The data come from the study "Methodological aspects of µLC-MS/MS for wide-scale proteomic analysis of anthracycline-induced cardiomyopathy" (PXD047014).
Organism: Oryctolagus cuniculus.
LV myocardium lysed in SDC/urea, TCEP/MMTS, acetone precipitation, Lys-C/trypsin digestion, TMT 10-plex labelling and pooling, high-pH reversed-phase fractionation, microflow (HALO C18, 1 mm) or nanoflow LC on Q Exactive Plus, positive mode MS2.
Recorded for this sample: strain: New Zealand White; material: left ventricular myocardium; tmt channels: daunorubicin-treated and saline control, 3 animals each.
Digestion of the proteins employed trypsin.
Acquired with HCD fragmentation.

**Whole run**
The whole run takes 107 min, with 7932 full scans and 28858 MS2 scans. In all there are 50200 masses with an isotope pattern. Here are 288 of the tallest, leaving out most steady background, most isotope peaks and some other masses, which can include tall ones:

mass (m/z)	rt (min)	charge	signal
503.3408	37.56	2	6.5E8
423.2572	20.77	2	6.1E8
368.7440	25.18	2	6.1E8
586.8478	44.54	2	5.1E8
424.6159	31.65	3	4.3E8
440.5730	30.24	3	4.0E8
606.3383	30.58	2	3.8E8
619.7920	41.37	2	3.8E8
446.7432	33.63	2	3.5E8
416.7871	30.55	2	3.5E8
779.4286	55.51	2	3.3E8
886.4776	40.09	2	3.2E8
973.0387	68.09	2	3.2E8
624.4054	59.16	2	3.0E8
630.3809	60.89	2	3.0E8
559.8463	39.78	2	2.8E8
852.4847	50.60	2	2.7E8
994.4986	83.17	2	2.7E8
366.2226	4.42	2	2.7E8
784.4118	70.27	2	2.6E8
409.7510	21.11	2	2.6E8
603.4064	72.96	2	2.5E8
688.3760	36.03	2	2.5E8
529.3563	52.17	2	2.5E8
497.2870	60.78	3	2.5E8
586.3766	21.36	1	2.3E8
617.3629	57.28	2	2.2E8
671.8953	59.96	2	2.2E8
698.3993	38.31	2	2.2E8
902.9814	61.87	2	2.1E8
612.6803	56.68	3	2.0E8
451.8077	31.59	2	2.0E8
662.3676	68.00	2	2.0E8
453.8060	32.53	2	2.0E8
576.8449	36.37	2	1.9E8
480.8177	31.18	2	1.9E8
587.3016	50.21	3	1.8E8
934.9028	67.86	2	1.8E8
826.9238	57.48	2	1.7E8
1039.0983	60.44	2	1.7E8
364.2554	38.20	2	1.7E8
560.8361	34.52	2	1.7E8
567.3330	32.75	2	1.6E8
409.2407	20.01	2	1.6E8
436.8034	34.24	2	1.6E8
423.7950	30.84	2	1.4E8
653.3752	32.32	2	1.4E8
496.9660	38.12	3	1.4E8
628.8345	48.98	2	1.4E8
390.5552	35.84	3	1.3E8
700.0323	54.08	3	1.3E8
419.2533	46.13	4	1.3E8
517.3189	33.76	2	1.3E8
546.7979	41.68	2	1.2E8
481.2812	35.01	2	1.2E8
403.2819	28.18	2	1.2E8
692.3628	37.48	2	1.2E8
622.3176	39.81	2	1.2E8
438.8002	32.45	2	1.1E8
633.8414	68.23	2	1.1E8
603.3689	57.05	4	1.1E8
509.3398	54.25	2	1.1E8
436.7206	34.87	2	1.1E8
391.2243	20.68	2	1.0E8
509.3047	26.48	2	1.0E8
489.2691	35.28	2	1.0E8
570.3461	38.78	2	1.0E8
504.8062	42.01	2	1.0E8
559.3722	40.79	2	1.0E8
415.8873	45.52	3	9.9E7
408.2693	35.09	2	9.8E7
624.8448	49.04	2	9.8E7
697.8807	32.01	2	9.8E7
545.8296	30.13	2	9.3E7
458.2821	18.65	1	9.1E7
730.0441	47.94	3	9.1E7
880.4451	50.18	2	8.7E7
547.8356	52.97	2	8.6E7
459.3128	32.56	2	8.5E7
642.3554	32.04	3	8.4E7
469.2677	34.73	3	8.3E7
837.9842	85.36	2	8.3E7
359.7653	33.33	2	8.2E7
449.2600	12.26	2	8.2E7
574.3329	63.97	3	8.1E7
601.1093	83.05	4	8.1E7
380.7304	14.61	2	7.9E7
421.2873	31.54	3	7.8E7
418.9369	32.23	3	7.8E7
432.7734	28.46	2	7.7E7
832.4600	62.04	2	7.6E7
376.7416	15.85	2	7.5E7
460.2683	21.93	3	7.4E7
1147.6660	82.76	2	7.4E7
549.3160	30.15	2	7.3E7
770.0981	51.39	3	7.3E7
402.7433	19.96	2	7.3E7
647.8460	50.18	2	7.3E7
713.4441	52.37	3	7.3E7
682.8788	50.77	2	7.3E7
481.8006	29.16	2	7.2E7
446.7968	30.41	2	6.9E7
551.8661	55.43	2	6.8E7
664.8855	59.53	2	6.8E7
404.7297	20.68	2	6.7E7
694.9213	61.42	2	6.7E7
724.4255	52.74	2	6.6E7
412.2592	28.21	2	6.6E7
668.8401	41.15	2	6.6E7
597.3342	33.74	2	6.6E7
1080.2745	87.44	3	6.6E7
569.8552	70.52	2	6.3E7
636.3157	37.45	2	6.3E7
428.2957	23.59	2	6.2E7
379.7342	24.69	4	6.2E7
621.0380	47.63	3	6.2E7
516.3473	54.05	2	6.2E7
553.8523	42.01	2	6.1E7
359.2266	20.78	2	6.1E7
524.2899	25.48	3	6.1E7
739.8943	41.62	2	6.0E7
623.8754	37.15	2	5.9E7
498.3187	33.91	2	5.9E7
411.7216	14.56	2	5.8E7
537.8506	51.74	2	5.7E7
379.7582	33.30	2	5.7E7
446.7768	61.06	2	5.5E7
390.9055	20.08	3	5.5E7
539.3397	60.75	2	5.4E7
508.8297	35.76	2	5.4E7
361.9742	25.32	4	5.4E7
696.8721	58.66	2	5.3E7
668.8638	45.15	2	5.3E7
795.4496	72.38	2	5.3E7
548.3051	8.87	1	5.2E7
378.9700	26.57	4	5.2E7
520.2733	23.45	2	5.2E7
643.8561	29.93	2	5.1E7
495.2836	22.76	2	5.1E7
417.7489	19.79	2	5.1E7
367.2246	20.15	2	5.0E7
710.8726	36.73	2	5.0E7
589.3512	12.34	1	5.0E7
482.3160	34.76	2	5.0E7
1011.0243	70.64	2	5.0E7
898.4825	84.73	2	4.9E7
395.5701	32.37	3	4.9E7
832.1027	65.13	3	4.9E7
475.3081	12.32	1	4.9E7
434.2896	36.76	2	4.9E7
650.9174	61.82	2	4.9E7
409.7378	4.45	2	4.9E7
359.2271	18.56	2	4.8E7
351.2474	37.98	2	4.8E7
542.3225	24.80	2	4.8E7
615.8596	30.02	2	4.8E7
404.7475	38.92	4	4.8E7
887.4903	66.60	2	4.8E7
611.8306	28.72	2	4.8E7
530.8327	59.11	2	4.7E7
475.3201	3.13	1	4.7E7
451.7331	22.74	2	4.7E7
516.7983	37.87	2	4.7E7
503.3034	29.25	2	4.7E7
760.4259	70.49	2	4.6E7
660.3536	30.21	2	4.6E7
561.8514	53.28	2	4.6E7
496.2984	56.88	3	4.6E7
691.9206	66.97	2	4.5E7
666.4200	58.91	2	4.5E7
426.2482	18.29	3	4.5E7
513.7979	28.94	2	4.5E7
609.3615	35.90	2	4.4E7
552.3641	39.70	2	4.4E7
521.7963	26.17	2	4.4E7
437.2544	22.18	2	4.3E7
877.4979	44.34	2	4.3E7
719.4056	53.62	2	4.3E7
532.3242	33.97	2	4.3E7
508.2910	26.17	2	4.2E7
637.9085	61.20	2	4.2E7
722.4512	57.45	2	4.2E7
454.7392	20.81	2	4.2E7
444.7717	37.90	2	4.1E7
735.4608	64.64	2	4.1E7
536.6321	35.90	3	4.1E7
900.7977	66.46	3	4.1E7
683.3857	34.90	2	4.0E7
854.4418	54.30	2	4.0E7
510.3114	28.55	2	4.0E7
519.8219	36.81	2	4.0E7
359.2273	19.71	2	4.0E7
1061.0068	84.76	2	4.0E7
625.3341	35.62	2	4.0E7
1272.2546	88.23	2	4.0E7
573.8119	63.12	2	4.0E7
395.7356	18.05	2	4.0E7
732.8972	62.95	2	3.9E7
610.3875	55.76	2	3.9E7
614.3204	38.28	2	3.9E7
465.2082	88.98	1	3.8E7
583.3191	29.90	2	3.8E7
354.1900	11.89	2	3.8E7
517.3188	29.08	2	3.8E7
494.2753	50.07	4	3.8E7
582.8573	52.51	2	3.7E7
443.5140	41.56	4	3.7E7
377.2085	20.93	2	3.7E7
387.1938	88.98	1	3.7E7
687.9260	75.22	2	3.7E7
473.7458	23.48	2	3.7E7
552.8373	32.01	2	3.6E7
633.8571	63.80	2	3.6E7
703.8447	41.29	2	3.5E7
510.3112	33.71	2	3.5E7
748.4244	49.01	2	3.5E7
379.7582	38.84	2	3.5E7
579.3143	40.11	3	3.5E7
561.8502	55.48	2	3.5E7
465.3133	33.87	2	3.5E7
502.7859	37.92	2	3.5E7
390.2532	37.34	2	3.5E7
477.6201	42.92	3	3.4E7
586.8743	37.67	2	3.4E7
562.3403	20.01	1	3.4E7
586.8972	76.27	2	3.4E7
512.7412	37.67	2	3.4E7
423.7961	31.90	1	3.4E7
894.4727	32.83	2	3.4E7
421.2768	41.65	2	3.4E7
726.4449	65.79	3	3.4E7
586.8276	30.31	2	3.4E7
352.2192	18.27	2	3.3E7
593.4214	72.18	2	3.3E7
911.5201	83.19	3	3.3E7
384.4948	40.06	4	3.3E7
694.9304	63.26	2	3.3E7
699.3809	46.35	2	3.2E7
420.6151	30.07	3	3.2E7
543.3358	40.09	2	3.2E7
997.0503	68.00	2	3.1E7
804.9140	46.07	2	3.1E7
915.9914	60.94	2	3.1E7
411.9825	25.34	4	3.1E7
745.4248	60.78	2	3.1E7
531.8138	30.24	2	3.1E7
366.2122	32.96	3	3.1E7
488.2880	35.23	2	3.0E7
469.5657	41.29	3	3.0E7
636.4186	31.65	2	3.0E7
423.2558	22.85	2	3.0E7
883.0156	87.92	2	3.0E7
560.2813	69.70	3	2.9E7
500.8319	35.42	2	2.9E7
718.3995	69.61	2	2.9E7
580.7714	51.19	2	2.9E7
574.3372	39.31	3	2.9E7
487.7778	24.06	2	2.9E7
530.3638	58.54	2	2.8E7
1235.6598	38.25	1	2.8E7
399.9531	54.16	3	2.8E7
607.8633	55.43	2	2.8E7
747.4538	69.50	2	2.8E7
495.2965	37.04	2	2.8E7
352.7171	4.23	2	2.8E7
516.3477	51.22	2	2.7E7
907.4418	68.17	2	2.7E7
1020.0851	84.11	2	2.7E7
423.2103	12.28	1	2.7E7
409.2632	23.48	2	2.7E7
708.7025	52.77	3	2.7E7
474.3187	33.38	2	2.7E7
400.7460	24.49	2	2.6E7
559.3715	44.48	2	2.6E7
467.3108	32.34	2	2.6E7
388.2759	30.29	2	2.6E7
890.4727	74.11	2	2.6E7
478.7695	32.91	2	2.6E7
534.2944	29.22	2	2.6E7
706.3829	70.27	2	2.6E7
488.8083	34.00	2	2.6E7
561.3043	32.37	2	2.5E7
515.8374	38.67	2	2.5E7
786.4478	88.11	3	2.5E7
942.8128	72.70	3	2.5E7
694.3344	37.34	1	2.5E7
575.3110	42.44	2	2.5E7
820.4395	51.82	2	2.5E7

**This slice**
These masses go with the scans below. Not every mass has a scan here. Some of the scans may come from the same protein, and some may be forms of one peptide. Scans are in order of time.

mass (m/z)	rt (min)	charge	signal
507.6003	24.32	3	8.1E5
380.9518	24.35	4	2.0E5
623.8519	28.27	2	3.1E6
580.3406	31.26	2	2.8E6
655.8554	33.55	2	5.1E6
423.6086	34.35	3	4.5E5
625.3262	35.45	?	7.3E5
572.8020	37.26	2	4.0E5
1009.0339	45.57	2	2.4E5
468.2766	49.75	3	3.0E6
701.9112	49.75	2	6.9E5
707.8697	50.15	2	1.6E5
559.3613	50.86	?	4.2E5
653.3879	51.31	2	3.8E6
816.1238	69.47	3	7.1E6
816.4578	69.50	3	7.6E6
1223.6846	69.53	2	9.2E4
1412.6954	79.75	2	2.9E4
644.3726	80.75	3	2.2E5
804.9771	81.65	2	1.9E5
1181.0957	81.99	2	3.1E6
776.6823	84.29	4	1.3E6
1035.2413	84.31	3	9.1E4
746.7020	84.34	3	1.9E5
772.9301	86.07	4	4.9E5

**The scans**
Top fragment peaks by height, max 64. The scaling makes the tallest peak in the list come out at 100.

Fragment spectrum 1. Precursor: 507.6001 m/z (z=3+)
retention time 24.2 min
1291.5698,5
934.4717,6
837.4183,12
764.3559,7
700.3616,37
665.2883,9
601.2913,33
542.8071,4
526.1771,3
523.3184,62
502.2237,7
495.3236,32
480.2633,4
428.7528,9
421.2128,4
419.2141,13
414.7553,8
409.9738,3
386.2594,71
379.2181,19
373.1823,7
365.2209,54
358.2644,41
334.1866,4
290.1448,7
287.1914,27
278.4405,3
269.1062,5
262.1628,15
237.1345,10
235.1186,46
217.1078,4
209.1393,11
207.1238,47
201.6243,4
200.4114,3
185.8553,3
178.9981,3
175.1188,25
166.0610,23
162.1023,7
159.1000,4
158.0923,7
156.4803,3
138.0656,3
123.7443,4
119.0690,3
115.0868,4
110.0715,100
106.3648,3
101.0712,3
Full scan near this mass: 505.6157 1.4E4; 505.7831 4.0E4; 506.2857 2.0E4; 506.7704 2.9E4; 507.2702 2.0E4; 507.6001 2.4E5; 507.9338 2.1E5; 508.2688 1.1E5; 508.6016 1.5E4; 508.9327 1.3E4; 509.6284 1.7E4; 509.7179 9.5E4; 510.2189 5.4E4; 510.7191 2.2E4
Rank 1: [+229.1629]-GVHPHVVEM[+15.9949]DR (0.99)
Peak assignments:
imm. H: 110.07
b2+: 386.26
b3+: 523.32
internal HP-CO: 207.12
internal HP: 235.12
a2+: 358.26
y6-CH4SO+: 700.36
y5-CH4SO+: 601.29
a3+: 495.32
b1+: 287.19
y1+: 175.12
b5++: 379.22
b3++: 262.16
y7-CH4SO+: 837.42
internal VH-CO: 209.14
internal VH: 237.13
y5+: 665.29
b6++: 428.75
y2+: 290.14
y4-CH4SO+: 502.22
y1-NH3+: 158.09
y6+: 764.36
y3-CH4SO+: 373.18
y8-CH4SO+: 934.47
internal VHP: 334.19
b8++: 542.81

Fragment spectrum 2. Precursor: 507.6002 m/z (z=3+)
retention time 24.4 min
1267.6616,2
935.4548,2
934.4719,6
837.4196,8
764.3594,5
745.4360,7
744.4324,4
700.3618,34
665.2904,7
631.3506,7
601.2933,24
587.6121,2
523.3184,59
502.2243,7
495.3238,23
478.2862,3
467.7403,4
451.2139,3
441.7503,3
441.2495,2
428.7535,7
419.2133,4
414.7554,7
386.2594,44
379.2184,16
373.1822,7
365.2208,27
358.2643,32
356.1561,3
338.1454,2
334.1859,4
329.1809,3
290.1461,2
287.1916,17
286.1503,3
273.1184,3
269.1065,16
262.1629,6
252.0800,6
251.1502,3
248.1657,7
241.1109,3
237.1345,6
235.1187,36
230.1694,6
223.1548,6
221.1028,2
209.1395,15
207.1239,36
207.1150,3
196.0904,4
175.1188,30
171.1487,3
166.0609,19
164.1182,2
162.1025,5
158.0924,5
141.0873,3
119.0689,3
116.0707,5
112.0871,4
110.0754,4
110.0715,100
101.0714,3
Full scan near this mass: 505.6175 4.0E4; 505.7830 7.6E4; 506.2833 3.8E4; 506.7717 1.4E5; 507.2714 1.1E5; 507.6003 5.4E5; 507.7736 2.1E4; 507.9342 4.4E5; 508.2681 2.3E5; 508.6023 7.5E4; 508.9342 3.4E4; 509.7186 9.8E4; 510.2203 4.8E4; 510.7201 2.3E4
The same precursor as scan 1 and at about the same time. Shared peaks include scan 1's b3+, b3++, b5++, b6++, y1+, y2+, y5+ and y6+.
Rank 1: [+229.1629]-GVHPHVVEM[+15.9949]DR (0.99)
Peak assignments:
imm. H: 110.07
b3+: 523.32
b2+: 386.26
internal HP: 235.12
internal HP-CO: 207.12
y6-CH4SO+: 700.36
a2+: 358.26
y1+: 175.12
y5-CH4SO+: 601.29
a3+: 495.32
b1+: 287.19
b5++: 379.22
internal VH-CO: 209.14
y7-CH4SO+: 837.42
y4-CH4SO+: 502.22
b6++: 428.75
y5+: 665.29
y3-CH4SO+: 373.18
internal VH: 237.13
b3++: 262.16
whole tag: 230.17
y8-CH4SO+: 934.47
y6+: 764.36
y1-NH3+: 158.09
imm. R-NH3: 112.09
internal VHP: 334.19
y7-CH4SO++: 419.21
y7++: 451.21
b7++: 478.29
y2-NH3+: 273.12
y2+: 290.15

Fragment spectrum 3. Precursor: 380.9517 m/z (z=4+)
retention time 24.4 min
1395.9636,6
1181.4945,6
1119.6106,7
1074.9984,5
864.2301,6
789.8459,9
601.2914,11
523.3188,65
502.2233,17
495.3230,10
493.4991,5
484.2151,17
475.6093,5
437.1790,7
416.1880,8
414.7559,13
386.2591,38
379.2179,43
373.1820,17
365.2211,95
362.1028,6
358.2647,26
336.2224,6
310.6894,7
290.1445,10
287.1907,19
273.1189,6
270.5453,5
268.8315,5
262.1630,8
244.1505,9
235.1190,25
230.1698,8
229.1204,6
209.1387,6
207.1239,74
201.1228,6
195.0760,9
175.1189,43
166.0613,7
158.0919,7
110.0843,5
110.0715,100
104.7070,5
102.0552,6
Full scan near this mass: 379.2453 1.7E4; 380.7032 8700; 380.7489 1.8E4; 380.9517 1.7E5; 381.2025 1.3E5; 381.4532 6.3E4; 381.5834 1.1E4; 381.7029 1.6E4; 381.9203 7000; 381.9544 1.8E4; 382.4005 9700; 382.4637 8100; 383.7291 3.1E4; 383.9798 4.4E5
Same neutral mass as scan 1, at another charge and at about the same time. The peaks in common include that scan's b1+, b2+, b3+, b3++, b5++, y1+ and y2+.
Rank 1: [+229.1629]-GVHPHVVEM[+15.9949]DR (0.99)
Peak assignments:
imm. H: 110.07
internal HP-CO: 207.12
b3+: 523.32
y1+: 175.12
b5++: 379.22
b2+: 386.26
a2+: 358.26
internal HP: 235.12
b1+: 287.19
y4-CH4SO+: 502.22
y3-CH4SO+: 373.18
y5-CH4SO+: 601.29
a3+: 495.32
y2+: 290.14
whole tag: 230.17
b3++: 262.16
y3+: 437.18
b4++: 310.69
y1-NH3+: 158.09
y2-NH3+: 273.12
imm. E: 102.06

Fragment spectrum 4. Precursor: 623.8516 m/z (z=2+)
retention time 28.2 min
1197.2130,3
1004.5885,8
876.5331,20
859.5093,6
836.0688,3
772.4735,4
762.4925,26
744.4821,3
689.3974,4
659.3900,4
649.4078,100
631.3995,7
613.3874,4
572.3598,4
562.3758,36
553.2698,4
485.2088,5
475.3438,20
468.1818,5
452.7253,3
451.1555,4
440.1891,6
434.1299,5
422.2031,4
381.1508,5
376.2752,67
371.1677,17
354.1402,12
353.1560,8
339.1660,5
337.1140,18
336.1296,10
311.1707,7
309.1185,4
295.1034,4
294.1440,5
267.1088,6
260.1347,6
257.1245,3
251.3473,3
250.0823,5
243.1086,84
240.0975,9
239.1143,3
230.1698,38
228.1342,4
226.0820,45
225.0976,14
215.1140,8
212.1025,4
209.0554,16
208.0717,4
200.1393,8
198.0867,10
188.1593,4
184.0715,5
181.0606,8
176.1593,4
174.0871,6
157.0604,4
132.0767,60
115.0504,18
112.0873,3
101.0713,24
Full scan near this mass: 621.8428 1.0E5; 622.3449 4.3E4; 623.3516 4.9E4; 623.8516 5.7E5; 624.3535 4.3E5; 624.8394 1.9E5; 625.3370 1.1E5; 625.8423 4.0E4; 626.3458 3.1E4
Rank 1: NQQNISSVK[+229.1629] (0.99)
Peak assignments:
y4+: 649.41
b2+: 243.11
y1+: 376.28
b2-NH3+: 226.08
whole tag: 230.17
y3+: 562.38
y5+: 762.49
imm. Q: 101.07
y2+: 475.34
y6+: 876.53
b3+: 371.17
b2-H2O+: 225.10
b3-NH3+: 354.14
internal NI-CO: 200.14
b3-H2O+: 353.16
y7+: 1004.59
a2+: 215.11
y4-H2O+: 631.40
y6-NH3+: 859.51
b4+: 485.21
b4-NH3+: 468.18
internal NI: 228.13
y5-H2O+: 744.48
internal QQ: 257.12

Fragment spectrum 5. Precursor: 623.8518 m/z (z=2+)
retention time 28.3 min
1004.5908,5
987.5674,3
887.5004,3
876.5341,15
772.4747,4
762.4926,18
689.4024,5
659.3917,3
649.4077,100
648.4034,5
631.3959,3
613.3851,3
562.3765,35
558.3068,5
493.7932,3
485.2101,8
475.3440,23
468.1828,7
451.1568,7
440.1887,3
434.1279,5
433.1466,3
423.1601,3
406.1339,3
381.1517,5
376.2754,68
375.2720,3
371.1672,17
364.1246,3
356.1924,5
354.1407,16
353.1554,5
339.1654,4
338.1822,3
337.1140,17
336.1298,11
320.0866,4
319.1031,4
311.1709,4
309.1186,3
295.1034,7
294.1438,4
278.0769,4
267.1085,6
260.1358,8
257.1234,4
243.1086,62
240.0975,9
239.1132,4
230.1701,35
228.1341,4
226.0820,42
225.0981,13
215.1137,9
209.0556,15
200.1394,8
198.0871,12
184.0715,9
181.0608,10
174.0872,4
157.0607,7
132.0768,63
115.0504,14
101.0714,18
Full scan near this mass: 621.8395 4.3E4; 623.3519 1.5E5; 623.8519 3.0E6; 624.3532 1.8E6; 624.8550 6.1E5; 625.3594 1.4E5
The same precursor as scan 4 and at about the same time. Shared peaks include scan 4's b4+, y1+, y2+, y3+, y4+, y5+, y6+ and y7+.
Rank 1: NQQNISSVK[+229.1629] (0.99)
Peak assignments:
y4+: 649.41
y1+: 376.28
b2+: 243.11
b2-NH3+: 226.08
whole tag: 230.17
y3+: 562.38
y2+: 475.34
y5+: 762.49
imm. Q: 101.07
b3+: 371.17
b3-NH3+: 354.14
y6+: 876.53
b2-H2O+: 225.10
a2+: 215.11
b4+: 485.21
internal NI-CO: 200.14
b4-NH3+: 468.18
b3-H2O+: 353.16
y7+: 1004.59
internal QNI: 356.19
internal NI: 228.13
internal QQ: 257.12
y7-NH3+: 987.57
y4-H2O+: 631.40
y7-H2O++: 493.79

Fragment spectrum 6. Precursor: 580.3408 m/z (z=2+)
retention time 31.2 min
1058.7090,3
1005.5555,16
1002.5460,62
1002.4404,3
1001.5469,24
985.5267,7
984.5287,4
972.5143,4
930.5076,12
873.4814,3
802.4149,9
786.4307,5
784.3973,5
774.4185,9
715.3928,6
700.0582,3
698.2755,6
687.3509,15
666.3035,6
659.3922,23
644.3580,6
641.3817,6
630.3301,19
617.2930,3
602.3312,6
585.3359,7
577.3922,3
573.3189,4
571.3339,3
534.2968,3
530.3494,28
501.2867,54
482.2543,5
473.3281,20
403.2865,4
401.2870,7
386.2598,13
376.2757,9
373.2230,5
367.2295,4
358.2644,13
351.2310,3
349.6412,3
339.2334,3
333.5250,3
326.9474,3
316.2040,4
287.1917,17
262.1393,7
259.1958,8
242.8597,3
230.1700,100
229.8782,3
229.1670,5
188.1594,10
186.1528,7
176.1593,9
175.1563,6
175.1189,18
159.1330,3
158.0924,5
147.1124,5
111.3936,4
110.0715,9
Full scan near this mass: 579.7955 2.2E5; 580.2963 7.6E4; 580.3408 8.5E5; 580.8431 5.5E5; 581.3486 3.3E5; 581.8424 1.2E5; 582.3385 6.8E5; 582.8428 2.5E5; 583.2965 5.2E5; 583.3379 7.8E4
Rank 1: [+229.1629]-GVN[+0.9840]EGPK[+229.1629] (0.99)
Peak assignments:
whole tag: 230.17
b3+: 501.29
y3+: 530.35
y4+: 659.39
y2+: 473.33
b4+: 630.33
b1+: 287.19
b5+: 687.35
b2+: 386.26
a2+: 358.26
y5+: 774.42
y1+: 376.28
a1+: 259.20
a4+: 602.33
y4-H2O+: 641.38
b6+: 784.40
precursor-H2O++: 571.33
y6+: 873.48

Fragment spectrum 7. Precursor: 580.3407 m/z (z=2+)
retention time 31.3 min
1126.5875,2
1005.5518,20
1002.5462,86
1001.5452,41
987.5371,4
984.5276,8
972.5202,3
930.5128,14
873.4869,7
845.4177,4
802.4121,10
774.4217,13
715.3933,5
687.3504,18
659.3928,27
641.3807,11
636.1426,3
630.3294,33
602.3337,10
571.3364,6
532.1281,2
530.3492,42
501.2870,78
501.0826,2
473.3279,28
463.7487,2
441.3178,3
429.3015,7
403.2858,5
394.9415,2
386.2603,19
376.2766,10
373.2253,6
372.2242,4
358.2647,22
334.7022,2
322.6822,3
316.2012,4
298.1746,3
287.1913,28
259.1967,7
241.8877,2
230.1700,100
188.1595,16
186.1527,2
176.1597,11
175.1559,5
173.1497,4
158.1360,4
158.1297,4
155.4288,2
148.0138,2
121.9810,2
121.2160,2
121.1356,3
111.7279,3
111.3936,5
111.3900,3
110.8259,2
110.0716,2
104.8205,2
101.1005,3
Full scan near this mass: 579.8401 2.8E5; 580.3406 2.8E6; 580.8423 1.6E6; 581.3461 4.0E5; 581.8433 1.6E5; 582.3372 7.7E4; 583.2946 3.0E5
The same precursor as scan 6 and at about the same time. The peaks in common include scan 6's b4+, b5+, y1+, y2+, y3+, y4+, y5+ and y6+.
Rank 1: [+229.1629]-GVN[+0.9840]EGPK[+229.1629] (0.99)
Peak assignments:
whole tag: 230.17
b3+: 501.29
y3+: 530.35
b4+: 630.33
y2+: 473.33
b1+: 287.19
y4+: 659.39
a2+: 358.26
b2+: 386.26
b5+: 687.35
y5+: 774.42
y4-H2O+: 641.38
a4+: 602.33
y1+: 376.28
y6+: 873.49
a1+: 259.20
precursor-H2O++: 571.34

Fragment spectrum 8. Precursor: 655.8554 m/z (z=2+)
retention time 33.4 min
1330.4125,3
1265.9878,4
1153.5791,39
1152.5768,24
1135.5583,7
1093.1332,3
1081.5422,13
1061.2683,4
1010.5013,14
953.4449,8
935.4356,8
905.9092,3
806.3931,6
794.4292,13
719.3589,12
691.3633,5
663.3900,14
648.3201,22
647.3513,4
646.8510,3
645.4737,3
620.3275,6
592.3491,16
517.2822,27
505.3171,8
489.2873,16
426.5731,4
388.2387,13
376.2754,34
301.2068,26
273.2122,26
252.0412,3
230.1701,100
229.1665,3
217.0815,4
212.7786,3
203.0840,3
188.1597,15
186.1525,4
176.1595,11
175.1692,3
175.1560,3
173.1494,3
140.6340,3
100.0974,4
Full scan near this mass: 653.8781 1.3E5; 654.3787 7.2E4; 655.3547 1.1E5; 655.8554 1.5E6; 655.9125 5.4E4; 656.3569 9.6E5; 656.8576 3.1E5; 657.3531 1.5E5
Rank 1: [+229.1629]-ASEMASEK[+229.1629] (0.99)
Peak assignments:
whole tag: 230.17
y1+: 376.28
b3+: 517.28
b1+: 301.21
a1+: 273.21
b4+: 648.32
y3+: 592.35
a3+: 489.29
y7+: 1010.50
y4+: 663.39
b2+: 388.24
y5+: 794.43
b5+: 719.36
y2+: 505.32
b7+: 935.44
b6+: 806.39
a4+: 620.33
a5+: 691.36
precursor-H2O++ 13C: 647.35
internal SE: 217.08
precursor-H2O++: 646.85
internal MA: 203.08

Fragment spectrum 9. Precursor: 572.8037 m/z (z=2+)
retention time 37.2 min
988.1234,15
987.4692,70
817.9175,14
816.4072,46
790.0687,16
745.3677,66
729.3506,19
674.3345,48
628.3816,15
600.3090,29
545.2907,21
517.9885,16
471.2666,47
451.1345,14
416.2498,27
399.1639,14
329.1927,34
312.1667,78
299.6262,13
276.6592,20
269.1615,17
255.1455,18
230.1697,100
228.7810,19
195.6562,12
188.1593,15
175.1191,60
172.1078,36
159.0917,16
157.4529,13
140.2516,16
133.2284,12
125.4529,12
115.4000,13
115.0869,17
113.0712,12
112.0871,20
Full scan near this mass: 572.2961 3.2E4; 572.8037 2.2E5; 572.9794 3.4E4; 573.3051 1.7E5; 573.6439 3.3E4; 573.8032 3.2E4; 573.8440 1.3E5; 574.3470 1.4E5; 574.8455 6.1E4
Rank 1: [+229.1629]-WEEAAPGR (0.99)
Peak assignments:
whole tag: 230.17
y3-NH3+: 312.17
b4+: 745.37
y1+: 175.12
b3+: 674.33
y5+: 471.27
b5+: 816.41
y3+: 329.19
y6+: 600.31
b1+: 416.25
b2+: 545.29
imm. R-NH3: 112.09
y7+: 729.35
imm. W: 159.09

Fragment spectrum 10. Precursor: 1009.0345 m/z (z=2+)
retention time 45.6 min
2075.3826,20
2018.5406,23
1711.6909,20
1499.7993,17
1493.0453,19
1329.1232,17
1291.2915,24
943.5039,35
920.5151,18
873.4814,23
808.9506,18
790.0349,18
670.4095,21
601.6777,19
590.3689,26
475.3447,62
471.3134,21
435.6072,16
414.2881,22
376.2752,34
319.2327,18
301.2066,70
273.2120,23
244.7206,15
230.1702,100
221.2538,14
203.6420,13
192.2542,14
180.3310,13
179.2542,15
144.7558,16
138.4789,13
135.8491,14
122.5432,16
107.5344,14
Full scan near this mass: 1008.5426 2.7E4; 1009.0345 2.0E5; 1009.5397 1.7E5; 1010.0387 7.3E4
Rank 1: [+229.1629]-ALGQAASDNSGPEDVK[+229.1629] (0.99)
Peak assignments:
whole tag: 230.17
b1+: 301.21
y2+: 475.34
b8+: 943.50
y1+: 376.28
y3+: 590.37
a1+: 273.21
y6+: 873.48
b2+: 414.29
b5+: 670.41
b3+: 471.31

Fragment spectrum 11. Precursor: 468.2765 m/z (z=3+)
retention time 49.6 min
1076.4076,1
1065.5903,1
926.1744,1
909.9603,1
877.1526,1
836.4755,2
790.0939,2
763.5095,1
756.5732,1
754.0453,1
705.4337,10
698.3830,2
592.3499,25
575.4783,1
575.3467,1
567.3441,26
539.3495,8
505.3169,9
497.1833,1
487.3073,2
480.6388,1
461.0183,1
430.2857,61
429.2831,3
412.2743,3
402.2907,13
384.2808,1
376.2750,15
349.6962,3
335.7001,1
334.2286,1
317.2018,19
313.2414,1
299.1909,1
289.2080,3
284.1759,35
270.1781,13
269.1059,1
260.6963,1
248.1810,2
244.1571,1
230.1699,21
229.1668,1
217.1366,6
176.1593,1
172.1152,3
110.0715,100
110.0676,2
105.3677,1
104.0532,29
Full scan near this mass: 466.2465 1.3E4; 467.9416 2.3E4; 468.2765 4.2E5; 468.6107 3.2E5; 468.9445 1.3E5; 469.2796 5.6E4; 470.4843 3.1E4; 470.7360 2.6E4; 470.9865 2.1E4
Rank 1: [+229.1629]-SLHMLSEK[+229.1629] (0.99)
Peak assignments:
imm. H: 110.07
b2+: 430.29
b3++: 284.18
imm. M: 104.05
b3+: 567.34
y3+: 592.35
whole tag: 230.17
b1+: 317.20
y1+: 376.28
a2+: 402.29
y4+: 705.43
y2+: 505.32
a3+: 539.35
b4++: 349.70
b2-H2O+: 412.27
a1+: 289.21
y2-H2O+: 487.31
b4+: 698.38
y5+: 836.48
internal HM: 269.11
y2-H2O++: 244.16

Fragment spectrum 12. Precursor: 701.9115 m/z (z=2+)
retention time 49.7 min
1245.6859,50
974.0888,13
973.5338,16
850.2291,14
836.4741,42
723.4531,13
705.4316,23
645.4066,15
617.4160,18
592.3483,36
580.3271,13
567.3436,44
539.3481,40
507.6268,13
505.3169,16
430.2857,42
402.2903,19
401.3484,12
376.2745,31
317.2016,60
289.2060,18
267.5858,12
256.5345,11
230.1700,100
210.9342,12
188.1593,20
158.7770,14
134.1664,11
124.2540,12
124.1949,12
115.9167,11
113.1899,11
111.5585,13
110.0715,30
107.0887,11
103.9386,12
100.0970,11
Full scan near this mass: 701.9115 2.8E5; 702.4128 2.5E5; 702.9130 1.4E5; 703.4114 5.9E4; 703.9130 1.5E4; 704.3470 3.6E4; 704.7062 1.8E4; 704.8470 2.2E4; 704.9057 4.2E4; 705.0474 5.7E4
Same neutral mass as scan 11, at another charge and at about the same time. The peaks in common include that scan's b1+, b2+, b3+, y1+, y2+, y3+, y4+ and y5+.
Rank 1: [+229.1629]-SLHMLSEK[+229.1629] (0.99)
Peak assignments:
whole tag: 230.17
b1+: 317.20
b3+: 567.34
b2+: 430.29
y5+: 836.47
a3+: 539.35
y3+: 592.35
y1+: 376.27
imm. H: 110.07
y4+: 705.43
a2+: 402.29
a1+: 289.21
y2+: 505.32
y6+: 973.53

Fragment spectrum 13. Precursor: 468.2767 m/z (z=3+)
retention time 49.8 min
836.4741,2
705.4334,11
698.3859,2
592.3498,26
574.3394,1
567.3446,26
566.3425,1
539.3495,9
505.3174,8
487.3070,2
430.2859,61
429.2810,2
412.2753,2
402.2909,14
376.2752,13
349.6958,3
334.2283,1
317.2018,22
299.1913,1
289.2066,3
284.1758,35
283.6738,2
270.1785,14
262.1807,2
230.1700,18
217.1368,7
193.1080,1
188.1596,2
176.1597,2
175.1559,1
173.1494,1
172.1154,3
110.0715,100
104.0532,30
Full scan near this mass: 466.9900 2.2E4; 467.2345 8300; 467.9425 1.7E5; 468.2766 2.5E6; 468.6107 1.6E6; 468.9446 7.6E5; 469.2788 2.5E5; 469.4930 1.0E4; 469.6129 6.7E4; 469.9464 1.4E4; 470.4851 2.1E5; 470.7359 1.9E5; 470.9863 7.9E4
Same neutral mass as scan 12, at another charge and at about the same time. The peaks in common include that scan's b1+, b2+, b3+, y1+, y2+, y3+, y4+ and y5+.
Rank 1: [+229.1629]-SLHMLSEK[+229.1629] (0.99)
Peak assignments:
imm. H: 110.07
b2+: 430.29
b3++: 284.18
imm. M: 104.05
y3+: 592.35
b3+: 567.34
b1+: 317.20
whole tag: 230.17
a2+: 402.29
y1+: 376.28
y4+: 705.43
a3+: 539.35
y2+: 505.32
b4++: 349.70
a1+: 289.21
y5+: 836.47
b2-H2O+: 412.28
y2-H2O+: 487.31
b4+: 698.39
y3-H2O+: 574.34

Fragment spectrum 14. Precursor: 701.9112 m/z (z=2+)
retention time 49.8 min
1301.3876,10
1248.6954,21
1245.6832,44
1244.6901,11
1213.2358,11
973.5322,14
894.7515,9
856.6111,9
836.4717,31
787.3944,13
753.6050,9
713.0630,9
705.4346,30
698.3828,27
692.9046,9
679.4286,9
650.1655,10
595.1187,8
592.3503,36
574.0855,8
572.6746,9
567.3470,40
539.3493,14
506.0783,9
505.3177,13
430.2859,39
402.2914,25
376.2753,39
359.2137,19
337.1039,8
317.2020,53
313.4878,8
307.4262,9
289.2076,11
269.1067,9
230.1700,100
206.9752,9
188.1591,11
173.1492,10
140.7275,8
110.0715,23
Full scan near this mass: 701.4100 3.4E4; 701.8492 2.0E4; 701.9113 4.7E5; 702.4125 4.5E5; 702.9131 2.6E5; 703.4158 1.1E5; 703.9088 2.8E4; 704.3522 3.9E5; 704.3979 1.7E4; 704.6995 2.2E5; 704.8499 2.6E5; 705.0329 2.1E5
Same neutral mass as scan 11, at another charge and at about the same time. The peaks in common include scan 11's b2+, b3+, b4+, y1+, y2+, y3+, y4+ and y5+.
Rank 1: [+229.1629]-SLHMLSEK[+229.1629] (0.99)
Peak assignments:
whole tag: 230.17
b1+: 317.20
b3+: 567.35
b2+: 430.29
y1+: 376.28
y3+: 592.35
y5+: 836.47
y4+: 705.43
b4+: 698.38
a2+: 402.29
imm. H: 110.07
a3+: 539.35
y6+: 973.53
y2+: 505.32
a1+: 289.21
precursor-H2O++: 692.90
internal HM: 269.11

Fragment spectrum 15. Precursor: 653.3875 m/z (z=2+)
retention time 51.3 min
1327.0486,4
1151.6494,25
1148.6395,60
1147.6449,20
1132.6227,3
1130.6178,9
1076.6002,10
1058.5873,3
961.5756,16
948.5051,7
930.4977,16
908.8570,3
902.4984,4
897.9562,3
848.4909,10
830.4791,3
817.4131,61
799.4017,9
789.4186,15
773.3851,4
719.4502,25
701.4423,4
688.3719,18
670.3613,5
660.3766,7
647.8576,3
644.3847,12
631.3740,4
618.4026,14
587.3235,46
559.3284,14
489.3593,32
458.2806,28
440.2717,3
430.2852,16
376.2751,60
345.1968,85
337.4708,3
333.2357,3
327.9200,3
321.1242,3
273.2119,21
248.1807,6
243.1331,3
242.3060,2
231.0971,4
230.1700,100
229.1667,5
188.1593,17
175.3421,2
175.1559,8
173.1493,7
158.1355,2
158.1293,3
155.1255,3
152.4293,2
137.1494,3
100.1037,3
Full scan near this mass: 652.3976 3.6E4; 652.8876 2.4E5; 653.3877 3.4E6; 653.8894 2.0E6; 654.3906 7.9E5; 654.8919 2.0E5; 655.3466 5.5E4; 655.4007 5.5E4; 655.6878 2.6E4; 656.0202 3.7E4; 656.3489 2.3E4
Rank 1: [+229.1629]-DLETEIK[+229.1629] (0.99)
Peak assignments:
whole tag: 230.17
b1+: 345.20
b5+: 817.41
y1+: 376.28
b3+: 587.32
y2+: 489.36
b2+: 458.28
y4+: 719.45
b4+: 688.37
a2+: 430.29
b6+: 930.50
y6+: 961.58
a5+: 789.42
y3+: 618.40
a3+: 559.33
precursor-H2O++: 644.38
y5+: 848.49
b5-H2O+: 799.40
a4+: 660.38
b4-H2O+: 670.36
a6+: 902.50
internal ET: 231.10
y4-H2O+: 701.44
y5-H2O+: 830.48
internal LE: 243.13
b2-H2O+: 440.27

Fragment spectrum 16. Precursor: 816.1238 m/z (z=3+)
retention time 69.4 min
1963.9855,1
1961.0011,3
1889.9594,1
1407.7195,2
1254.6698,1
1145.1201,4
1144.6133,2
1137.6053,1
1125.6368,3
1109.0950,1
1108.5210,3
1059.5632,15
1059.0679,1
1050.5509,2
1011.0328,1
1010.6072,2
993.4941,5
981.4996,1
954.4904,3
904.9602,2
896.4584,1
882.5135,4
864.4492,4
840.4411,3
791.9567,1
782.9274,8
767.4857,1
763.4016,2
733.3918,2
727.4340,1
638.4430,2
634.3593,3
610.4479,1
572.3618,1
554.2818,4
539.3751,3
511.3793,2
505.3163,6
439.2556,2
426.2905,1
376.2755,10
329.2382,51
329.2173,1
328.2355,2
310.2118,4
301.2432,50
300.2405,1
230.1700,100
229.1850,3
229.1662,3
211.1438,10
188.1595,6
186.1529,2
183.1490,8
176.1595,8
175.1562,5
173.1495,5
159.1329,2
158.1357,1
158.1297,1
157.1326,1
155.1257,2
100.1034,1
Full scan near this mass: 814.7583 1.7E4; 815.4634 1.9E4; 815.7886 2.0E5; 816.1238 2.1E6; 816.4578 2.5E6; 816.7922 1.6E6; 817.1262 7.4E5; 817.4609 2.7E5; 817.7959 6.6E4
Rank 1: [+229.1629]-VPLVEDVK[+229.1629]DETEEEK[+229.1629] (0.99)
Peak assignments:
whole tag: 230.17
b1+: 329.24
a1+: 301.24
y14++: 1059.56
internal PL: 211.14
y1+: 376.28
internal PL-CO: 183.15
y9++: 782.93
y2+: 505.32
y6+: 993.49
internal PLVED: 554.28
y5+: 864.45
internal PLV: 310.21
b6+: 882.51
y3+: 634.36
y7+: 1108.52
y10++: 840.44
b3+: 539.38
y12++: 954.49
y4+: 763.40
y11++: 904.96
y8++: 733.39
b4+: 638.44
internal PLVE: 439.26
a3+: 511.38
y14-H2O++: 1050.55
a4+: 610.45
b10++: 791.96
b9++: 727.43
y12-H2O+: 1889.96
internal DVK[+229.1629]: 572.36
b5+: 767.49
y13++: 1011.03
b2+: 426.29

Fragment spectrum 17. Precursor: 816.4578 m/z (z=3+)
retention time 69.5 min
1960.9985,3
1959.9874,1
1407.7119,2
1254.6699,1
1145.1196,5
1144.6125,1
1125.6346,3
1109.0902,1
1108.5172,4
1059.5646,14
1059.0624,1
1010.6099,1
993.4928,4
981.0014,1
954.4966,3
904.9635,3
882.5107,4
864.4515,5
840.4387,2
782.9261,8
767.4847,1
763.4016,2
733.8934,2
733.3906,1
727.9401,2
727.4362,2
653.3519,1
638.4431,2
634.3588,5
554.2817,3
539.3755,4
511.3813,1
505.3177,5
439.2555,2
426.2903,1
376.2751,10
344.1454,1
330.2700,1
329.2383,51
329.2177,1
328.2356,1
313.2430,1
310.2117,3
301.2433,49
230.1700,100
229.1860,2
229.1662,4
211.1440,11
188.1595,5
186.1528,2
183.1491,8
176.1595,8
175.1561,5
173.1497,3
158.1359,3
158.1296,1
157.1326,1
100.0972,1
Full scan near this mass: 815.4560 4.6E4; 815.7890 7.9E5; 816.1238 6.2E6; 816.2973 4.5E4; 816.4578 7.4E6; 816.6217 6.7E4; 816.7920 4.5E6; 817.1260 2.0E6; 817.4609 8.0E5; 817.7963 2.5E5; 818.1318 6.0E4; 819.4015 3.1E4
Rank 1: [+229.1629]-VPLVEDVK[+229.1629]DETEEEK[+229.1629] via the M+1 peak (0.99)
Peak assignments:
whole tag: 230.17
b1+: 329.24
a1+: 301.24
y14++: 1059.56
internal PL: 211.14
y1+: 376.28
internal PL-CO: 183.15
y9++: 782.93
y2+: 505.32
y3+: 634.36
y5+: 864.45
y6+: 993.49
y7+: 1108.52
b6+: 882.51
b3+: 539.38
internal PLVED: 554.28
y11++: 904.96
y12++: 954.50
internal PLV: 310.21
y10++: 840.44
b4+: 638.44
b9++ 13C: 727.94
y8++ 13C: 733.89
y4+: 763.40
b9++: 727.44
internal PLVE: 439.26
b5+: 767.48
a3+: 511.38
internal VED: 344.15
y8++: 733.39
internal PLVEDV: 653.35
b2+: 426.29

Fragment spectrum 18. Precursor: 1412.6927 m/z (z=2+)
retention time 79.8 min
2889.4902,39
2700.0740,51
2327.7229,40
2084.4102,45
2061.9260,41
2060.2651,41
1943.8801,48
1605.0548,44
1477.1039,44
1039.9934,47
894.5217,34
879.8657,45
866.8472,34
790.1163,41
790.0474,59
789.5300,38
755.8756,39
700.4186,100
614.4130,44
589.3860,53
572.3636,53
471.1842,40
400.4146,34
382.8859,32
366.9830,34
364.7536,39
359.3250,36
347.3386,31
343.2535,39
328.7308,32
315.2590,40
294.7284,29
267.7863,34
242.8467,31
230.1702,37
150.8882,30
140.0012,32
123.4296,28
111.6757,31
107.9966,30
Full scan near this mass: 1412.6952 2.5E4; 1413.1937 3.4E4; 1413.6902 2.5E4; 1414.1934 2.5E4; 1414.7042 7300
Rank 1: [+229.1629]-LQTQPPSLPGQPPM[+15.9949]YSGTIDC[+45.9877]FR (0.60)
Peak assignments:
b4+: 700.42
b3+: 572.36
y3+: 471.18
a1+: 315.26
b1+: 343.25
whole tag: 230.17
b6+: 894.52

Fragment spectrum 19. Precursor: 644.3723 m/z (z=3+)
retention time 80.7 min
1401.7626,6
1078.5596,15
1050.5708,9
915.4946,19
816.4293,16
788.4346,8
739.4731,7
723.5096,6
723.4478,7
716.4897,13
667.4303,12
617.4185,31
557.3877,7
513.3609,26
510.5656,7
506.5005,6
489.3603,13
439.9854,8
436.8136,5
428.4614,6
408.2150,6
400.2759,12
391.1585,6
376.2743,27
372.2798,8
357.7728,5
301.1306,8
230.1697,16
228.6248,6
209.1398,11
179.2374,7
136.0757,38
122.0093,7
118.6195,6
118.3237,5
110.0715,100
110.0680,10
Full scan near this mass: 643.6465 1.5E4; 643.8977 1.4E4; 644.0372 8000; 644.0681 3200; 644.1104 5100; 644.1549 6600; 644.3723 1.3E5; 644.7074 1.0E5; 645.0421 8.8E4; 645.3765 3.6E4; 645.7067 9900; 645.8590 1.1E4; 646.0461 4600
Rank 1: [+229.1629]-GLLPGC[+45.9877]VYHVQLK[+229.1629] (0.99)
Peak assignments:
imm. H: 110.07
imm. Y: 136.08
y3+: 617.42
y1+: 376.27
b3+: 513.36
b7+: 915.49
whole tag: 230.17
b6+: 816.43
b8+: 1078.56
y2+: 489.36
y4+: 716.49
b2+: 400.28
b5+: 667.43
a8+: 1050.57
a6+: 788.43
internal YH: 301.13
a2+: 372.28

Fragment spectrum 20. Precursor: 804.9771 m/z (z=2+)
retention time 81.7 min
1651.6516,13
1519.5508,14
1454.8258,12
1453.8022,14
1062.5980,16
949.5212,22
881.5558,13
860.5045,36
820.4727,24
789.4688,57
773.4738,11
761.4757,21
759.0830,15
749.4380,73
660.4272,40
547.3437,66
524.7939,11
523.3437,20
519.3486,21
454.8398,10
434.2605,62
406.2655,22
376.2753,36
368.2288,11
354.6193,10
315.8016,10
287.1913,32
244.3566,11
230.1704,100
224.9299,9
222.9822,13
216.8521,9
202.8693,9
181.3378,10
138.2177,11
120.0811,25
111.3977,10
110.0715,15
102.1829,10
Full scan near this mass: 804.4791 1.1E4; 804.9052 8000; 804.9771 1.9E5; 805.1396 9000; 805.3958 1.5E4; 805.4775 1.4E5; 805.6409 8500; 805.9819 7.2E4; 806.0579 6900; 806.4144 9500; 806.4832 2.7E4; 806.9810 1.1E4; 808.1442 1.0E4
Rank 1: [+229.1629]-GFLLEAPEFK[+229.1629] (0.99)
Peak assignments:
whole tag: 230.17
y4+: 749.44
b3+: 547.34
b2+: 434.26
b5+: 789.47
b4+: 660.43
b6+: 860.50
y1+: 376.28
b1+: 287.19
imm. F: 120.08
y5+: 820.47
a2+: 406.27
y6+: 949.52
a3+: 519.35
a5+: 761.48
y2+: 523.34
y7+: 1062.60

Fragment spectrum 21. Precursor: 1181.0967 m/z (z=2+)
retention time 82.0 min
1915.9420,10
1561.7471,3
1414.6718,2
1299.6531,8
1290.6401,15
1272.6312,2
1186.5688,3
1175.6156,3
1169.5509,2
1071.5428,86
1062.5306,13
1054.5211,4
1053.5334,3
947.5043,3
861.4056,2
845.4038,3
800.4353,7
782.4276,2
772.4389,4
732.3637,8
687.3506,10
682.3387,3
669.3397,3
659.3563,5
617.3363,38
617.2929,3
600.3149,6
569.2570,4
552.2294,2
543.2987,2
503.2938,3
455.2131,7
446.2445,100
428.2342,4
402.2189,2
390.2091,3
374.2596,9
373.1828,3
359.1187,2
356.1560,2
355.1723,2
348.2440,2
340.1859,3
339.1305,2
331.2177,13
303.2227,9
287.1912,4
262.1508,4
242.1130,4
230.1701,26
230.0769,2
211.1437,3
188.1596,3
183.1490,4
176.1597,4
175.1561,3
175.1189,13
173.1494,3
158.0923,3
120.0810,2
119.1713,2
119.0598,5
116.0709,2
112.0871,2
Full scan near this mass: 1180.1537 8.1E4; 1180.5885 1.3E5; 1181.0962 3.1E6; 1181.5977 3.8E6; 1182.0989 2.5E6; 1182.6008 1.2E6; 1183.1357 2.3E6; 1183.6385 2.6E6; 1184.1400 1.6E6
Rank 1: [+229.1629]-TDPGSIFDIDPLEDNIQSR (0.99)
Peak assignments:
b2+: 446.24
y9+: 1071.54
y5+: 617.34
whole tag: 230.17
b10+: 1290.64
b1+: 331.22
b8+: 1062.53
y1+: 175.12
y17+: 1915.94
b5+: 687.35
a1+: 303.22
y11+: 1299.65
y6+: 732.36
internal DPLE: 455.21
b6+: 800.44
b4+: 600.31
a5+: 659.36
y9-NH3+: 1054.52
b2-H2O+: 428.23
a6+: 772.44
internal PGS: 242.11
internal PLEDN: 569.26
internal PL-CO: 183.15
y2+: 262.15
b5-H2O+: 669.34
y3+: 390.21
b9+: 1175.62
y9-H2O+: 1053.53
y10+: 1186.57
y1-NH3+: 158.09
y4+: 503.29
internal PL: 211.14
b7+: 947.50
y3-NH3+: 373.18
y13+: 1561.75
internal PLE: 340.19
internal PLEDNI: 682.34
internal PGSIFD: 617.29
imm. R-NH3: 112.09
internal DN: 230.08
b6-H2O+: 782.43
y12+: 1414.67
y7+: 861.41
b3+: 543.30
b10-H2O+: 1272.63
imm. F: 120.08
internal EDN: 359.12
y10-NH3+: 1169.55

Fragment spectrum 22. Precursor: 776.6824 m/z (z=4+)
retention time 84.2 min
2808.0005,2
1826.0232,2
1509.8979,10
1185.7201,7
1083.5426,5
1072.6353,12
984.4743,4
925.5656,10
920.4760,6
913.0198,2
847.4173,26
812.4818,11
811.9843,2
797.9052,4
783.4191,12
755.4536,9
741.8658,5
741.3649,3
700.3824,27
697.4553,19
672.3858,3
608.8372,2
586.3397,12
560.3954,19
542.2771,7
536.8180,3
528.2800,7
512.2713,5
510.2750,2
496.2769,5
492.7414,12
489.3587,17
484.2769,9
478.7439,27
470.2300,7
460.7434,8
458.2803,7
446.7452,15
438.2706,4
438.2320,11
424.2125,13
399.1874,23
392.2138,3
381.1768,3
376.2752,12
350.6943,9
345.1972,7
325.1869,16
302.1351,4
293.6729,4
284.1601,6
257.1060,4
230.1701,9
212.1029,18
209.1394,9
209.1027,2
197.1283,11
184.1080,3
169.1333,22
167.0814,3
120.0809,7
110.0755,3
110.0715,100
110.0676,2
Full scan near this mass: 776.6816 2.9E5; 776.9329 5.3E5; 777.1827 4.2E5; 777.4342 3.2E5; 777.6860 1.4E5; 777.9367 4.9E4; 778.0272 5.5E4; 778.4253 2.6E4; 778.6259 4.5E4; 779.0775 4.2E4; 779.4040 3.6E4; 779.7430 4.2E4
Rank 1: [+229.1629]-DIQNM[+15.9949]HVPVSDLPNLLFLDHALK[+229.1629] (0.99)
Peak assignments:
imm. H: 110.07
b4+: 700.38
b5+: 847.42
internal PVSD: 399.19
internal VP-CO: 169.13
y4+: 697.46
y3+: 560.40
internal PN: 212.10
y2+: 489.36
internal LPN: 325.19
b5-CH4SO+: 783.42
b6++: 492.74
y1+: 376.28
b3+: 586.34
y7+: 1072.64
internal VP: 197.13
y5+: 812.48
y6+: 925.57
y11+: 1509.90
whole tag: 230.17
y11++: 755.45
imm. F: 120.08
b2+: 458.28
y8+: 1185.72
b7++: 542.28
b1+: 345.20
internal PVS: 284.16
b6-CH4SO+: 920.48
internal PVSDL: 512.27
b7+: 1083.54
b6+: 984.47
internal LPNL: 438.27
b12++: 797.91
internal VSD: 302.14
internal PN-CO: 184.11
y7++: 536.82
a4+: 672.39
b11++: 741.36
internal HA: 209.10
y14++: 913.02

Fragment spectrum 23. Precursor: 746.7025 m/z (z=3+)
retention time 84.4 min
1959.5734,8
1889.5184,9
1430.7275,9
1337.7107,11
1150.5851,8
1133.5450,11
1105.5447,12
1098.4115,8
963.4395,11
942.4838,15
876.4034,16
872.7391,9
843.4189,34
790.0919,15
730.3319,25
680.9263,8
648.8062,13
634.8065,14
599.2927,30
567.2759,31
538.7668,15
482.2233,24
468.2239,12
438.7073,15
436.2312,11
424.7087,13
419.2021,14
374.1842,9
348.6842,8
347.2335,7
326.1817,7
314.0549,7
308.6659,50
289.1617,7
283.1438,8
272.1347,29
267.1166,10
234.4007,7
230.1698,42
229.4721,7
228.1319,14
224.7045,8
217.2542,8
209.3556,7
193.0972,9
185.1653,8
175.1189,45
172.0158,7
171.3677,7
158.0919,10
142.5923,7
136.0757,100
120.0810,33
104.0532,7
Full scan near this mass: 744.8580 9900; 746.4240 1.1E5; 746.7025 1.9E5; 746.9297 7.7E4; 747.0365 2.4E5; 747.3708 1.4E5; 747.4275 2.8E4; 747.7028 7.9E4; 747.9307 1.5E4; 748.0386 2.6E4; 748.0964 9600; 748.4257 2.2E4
Rank 1: [+229.1629]-RDDMESLGYVLMYFNR (0.99)
Peak assignments:
imm. Y: 136.08
b3++: 308.67
y1+: 175.12
whole tag: 230.17
y6+: 843.42
imm. F: 120.08
b8++: 567.28
y4+: 599.29
y2-NH3+: 272.13
y5+: 730.33
b6++: 482.22
b5+: 876.40
y7+: 942.48
b5++: 438.71
b7++: 538.77
y3-NH3+: 419.20
b9++: 648.81
y8+: 1105.54
b8+: 1133.55
y3+: 436.23
b6+: 963.44
y1-NH3+: 158.09
b4++: 374.18
imm. M: 104.05
y2+: 289.16

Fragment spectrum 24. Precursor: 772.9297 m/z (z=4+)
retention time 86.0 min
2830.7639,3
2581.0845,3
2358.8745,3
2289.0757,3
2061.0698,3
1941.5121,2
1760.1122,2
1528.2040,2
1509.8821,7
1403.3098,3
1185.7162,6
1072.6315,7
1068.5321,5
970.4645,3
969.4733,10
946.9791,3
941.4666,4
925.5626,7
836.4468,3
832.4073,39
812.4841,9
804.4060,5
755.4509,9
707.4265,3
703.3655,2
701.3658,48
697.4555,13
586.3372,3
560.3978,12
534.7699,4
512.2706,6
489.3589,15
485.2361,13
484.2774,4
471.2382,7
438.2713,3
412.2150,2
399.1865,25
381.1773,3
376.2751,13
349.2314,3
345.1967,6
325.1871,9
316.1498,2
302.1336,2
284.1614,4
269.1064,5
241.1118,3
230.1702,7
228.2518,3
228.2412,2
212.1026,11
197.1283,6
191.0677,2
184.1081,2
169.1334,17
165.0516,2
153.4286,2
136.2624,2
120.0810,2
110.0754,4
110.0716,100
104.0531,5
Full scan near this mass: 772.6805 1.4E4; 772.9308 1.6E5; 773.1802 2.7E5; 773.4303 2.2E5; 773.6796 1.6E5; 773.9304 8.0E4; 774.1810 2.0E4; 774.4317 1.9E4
Compared with scan 22, the neutral mass is about 15.01 Da lighter. Recurring here: scan 22's y2+, y3+, y4+, y5+, y6+, y7+, y8+ and y11++. Shifted by that mass, divided by the ion's charge: that scan's b5+ to 832.41, b6+ to 969.47, b6++ to 485.24, b7+ to 1068.53, b7++ to 534.77.
Rank 1: [+229.1629]-DIQN[+0.9840]MHVPVSDLPNLLFLDHALK[+229.1629] (0.98)
Peak assignments:
imm. H: 110.07
b4+: 701.37
b5+: 832.41
internal PVSD: 399.19
internal VP-CO: 169.13
y2+: 489.36
b6++: 485.24
y4+: 697.46
y1+: 376.28
y3+: 560.40
internal PN: 212.10
b6+: 969.47
internal LPN: 325.19
y11++: 755.45
y5+: 812.48
y6+: 925.56
y7+: 1072.63
whole tag: 230.17
b1+: 345.20
internal PVSDL: 512.27
internal VP: 197.13
y8+: 1185.72
b7+: 1068.53
internal MH: 269.11
a5+: 804.41
imm. M: 104.05
internal PVS: 284.16
a6+: 941.47
b7++: 534.77
b3+: 586.34
internal MH-CO: 241.11
internal LPNL: 438.27
y4++: 349.23
internal VSD: 302.13
imm. F: 120.08
internal SDL: 316.15
internal PN-CO: 184.11

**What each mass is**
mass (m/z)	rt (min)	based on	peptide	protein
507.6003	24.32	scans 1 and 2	[+229.1629]-GVHPHVVEM[+15.9949]DR	NEBL
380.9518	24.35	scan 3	[+229.1629]-GVHPHVVEM[+15.9949]DR	NEBL
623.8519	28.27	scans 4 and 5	NQQNISSVK[+229.1629]	NEBL
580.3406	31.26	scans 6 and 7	[+229.1629]-GVN[+0.9840]EGPK[+229.1629]	GPD1
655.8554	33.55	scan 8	[+229.1629]-ASEMASEK[+229.1629]	NEBL
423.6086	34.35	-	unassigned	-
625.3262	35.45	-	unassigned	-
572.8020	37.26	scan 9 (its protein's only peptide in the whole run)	[+229.1629]-WEEAAPGR	MYORG (rests on one peptide)
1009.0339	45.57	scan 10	[+229.1629]-ALGQAASDNSGPEDVK[+229.1629]	Prealbumin-like fold domain-containing protein (G1TP59)
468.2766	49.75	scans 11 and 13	[+229.1629]-SLHMLSEK[+229.1629]	NEBL
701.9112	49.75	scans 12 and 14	[+229.1629]-SLHMLSEK[+229.1629]	NEBL
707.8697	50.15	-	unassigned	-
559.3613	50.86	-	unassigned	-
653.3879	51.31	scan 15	[+229.1629]-DLETEIK[+229.1629]	NEBL
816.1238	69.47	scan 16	[+229.1629]-VPLVEDVK[+229.1629]DETEEEK[+229.1629]	NEBL
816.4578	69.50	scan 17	[+229.1629]-VPLVEDVK[+229.1629]DETEEEK[+229.1629] via the M+1 peak	NEBL
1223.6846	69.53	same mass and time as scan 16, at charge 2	[+229.1629]-VPLVEDVK[+229.1629]DETEEEK[+229.1629]	NEBL
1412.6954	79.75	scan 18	[+229.1629]-LQTQPPSLPGQPPM[+15.9949]YSGTIDC[+45.9877]FR (uncertain)	SLC25A20, if the peptide is right
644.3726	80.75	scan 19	[+229.1629]-GLLPGC[+45.9877]VYHVQLK[+229.1629]	Prealbumin-like fold domain-containing protein (G1TP59)
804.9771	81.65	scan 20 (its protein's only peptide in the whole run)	[+229.1629]-GFLLEAPEFK[+229.1629]	PGLYRP2 (rests on one peptide)
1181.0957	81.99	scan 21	[+229.1629]-TDPGSIFDIDPLEDNIQSR	NEBL
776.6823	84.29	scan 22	[+229.1629]-DIQNM[+15.9949]HVPVSDLPNLLFLDHALK[+229.1629]	NEBL
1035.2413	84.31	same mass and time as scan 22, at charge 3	[+229.1629]-DIQNM[+15.9949]HVPVSDLPNLLFLDHALK[+229.1629]	NEBL
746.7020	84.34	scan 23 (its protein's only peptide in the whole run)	[+229.1629]-RDDMESLGYVLMYFNR	CSNK1A1 (rests on one peptide)
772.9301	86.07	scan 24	[+229.1629]-DIQN[+0.9840]MHVPVSDLPNLLFLDHALK[+229.1629]	NEBL

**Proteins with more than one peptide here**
- Scans 1, 2, 3, 4, 5, 8, 11, 12, 13, 14, 15, 16, 17, 21, 22 and 24: 8 peptides of Nebulette (NEBL, A0A5F9DFW8). These scans cover residues 3-17, 272-294, 440-447, 489-495, 617-625, 823-833 and 846-872 of its 1014 residues.
- Scans 10 and 19: 2 peptides of Prealbumin-like fold domain-containing protein (G1TP59). These scans cover residues 952-964 and 1141-1156 of its 1167 residues.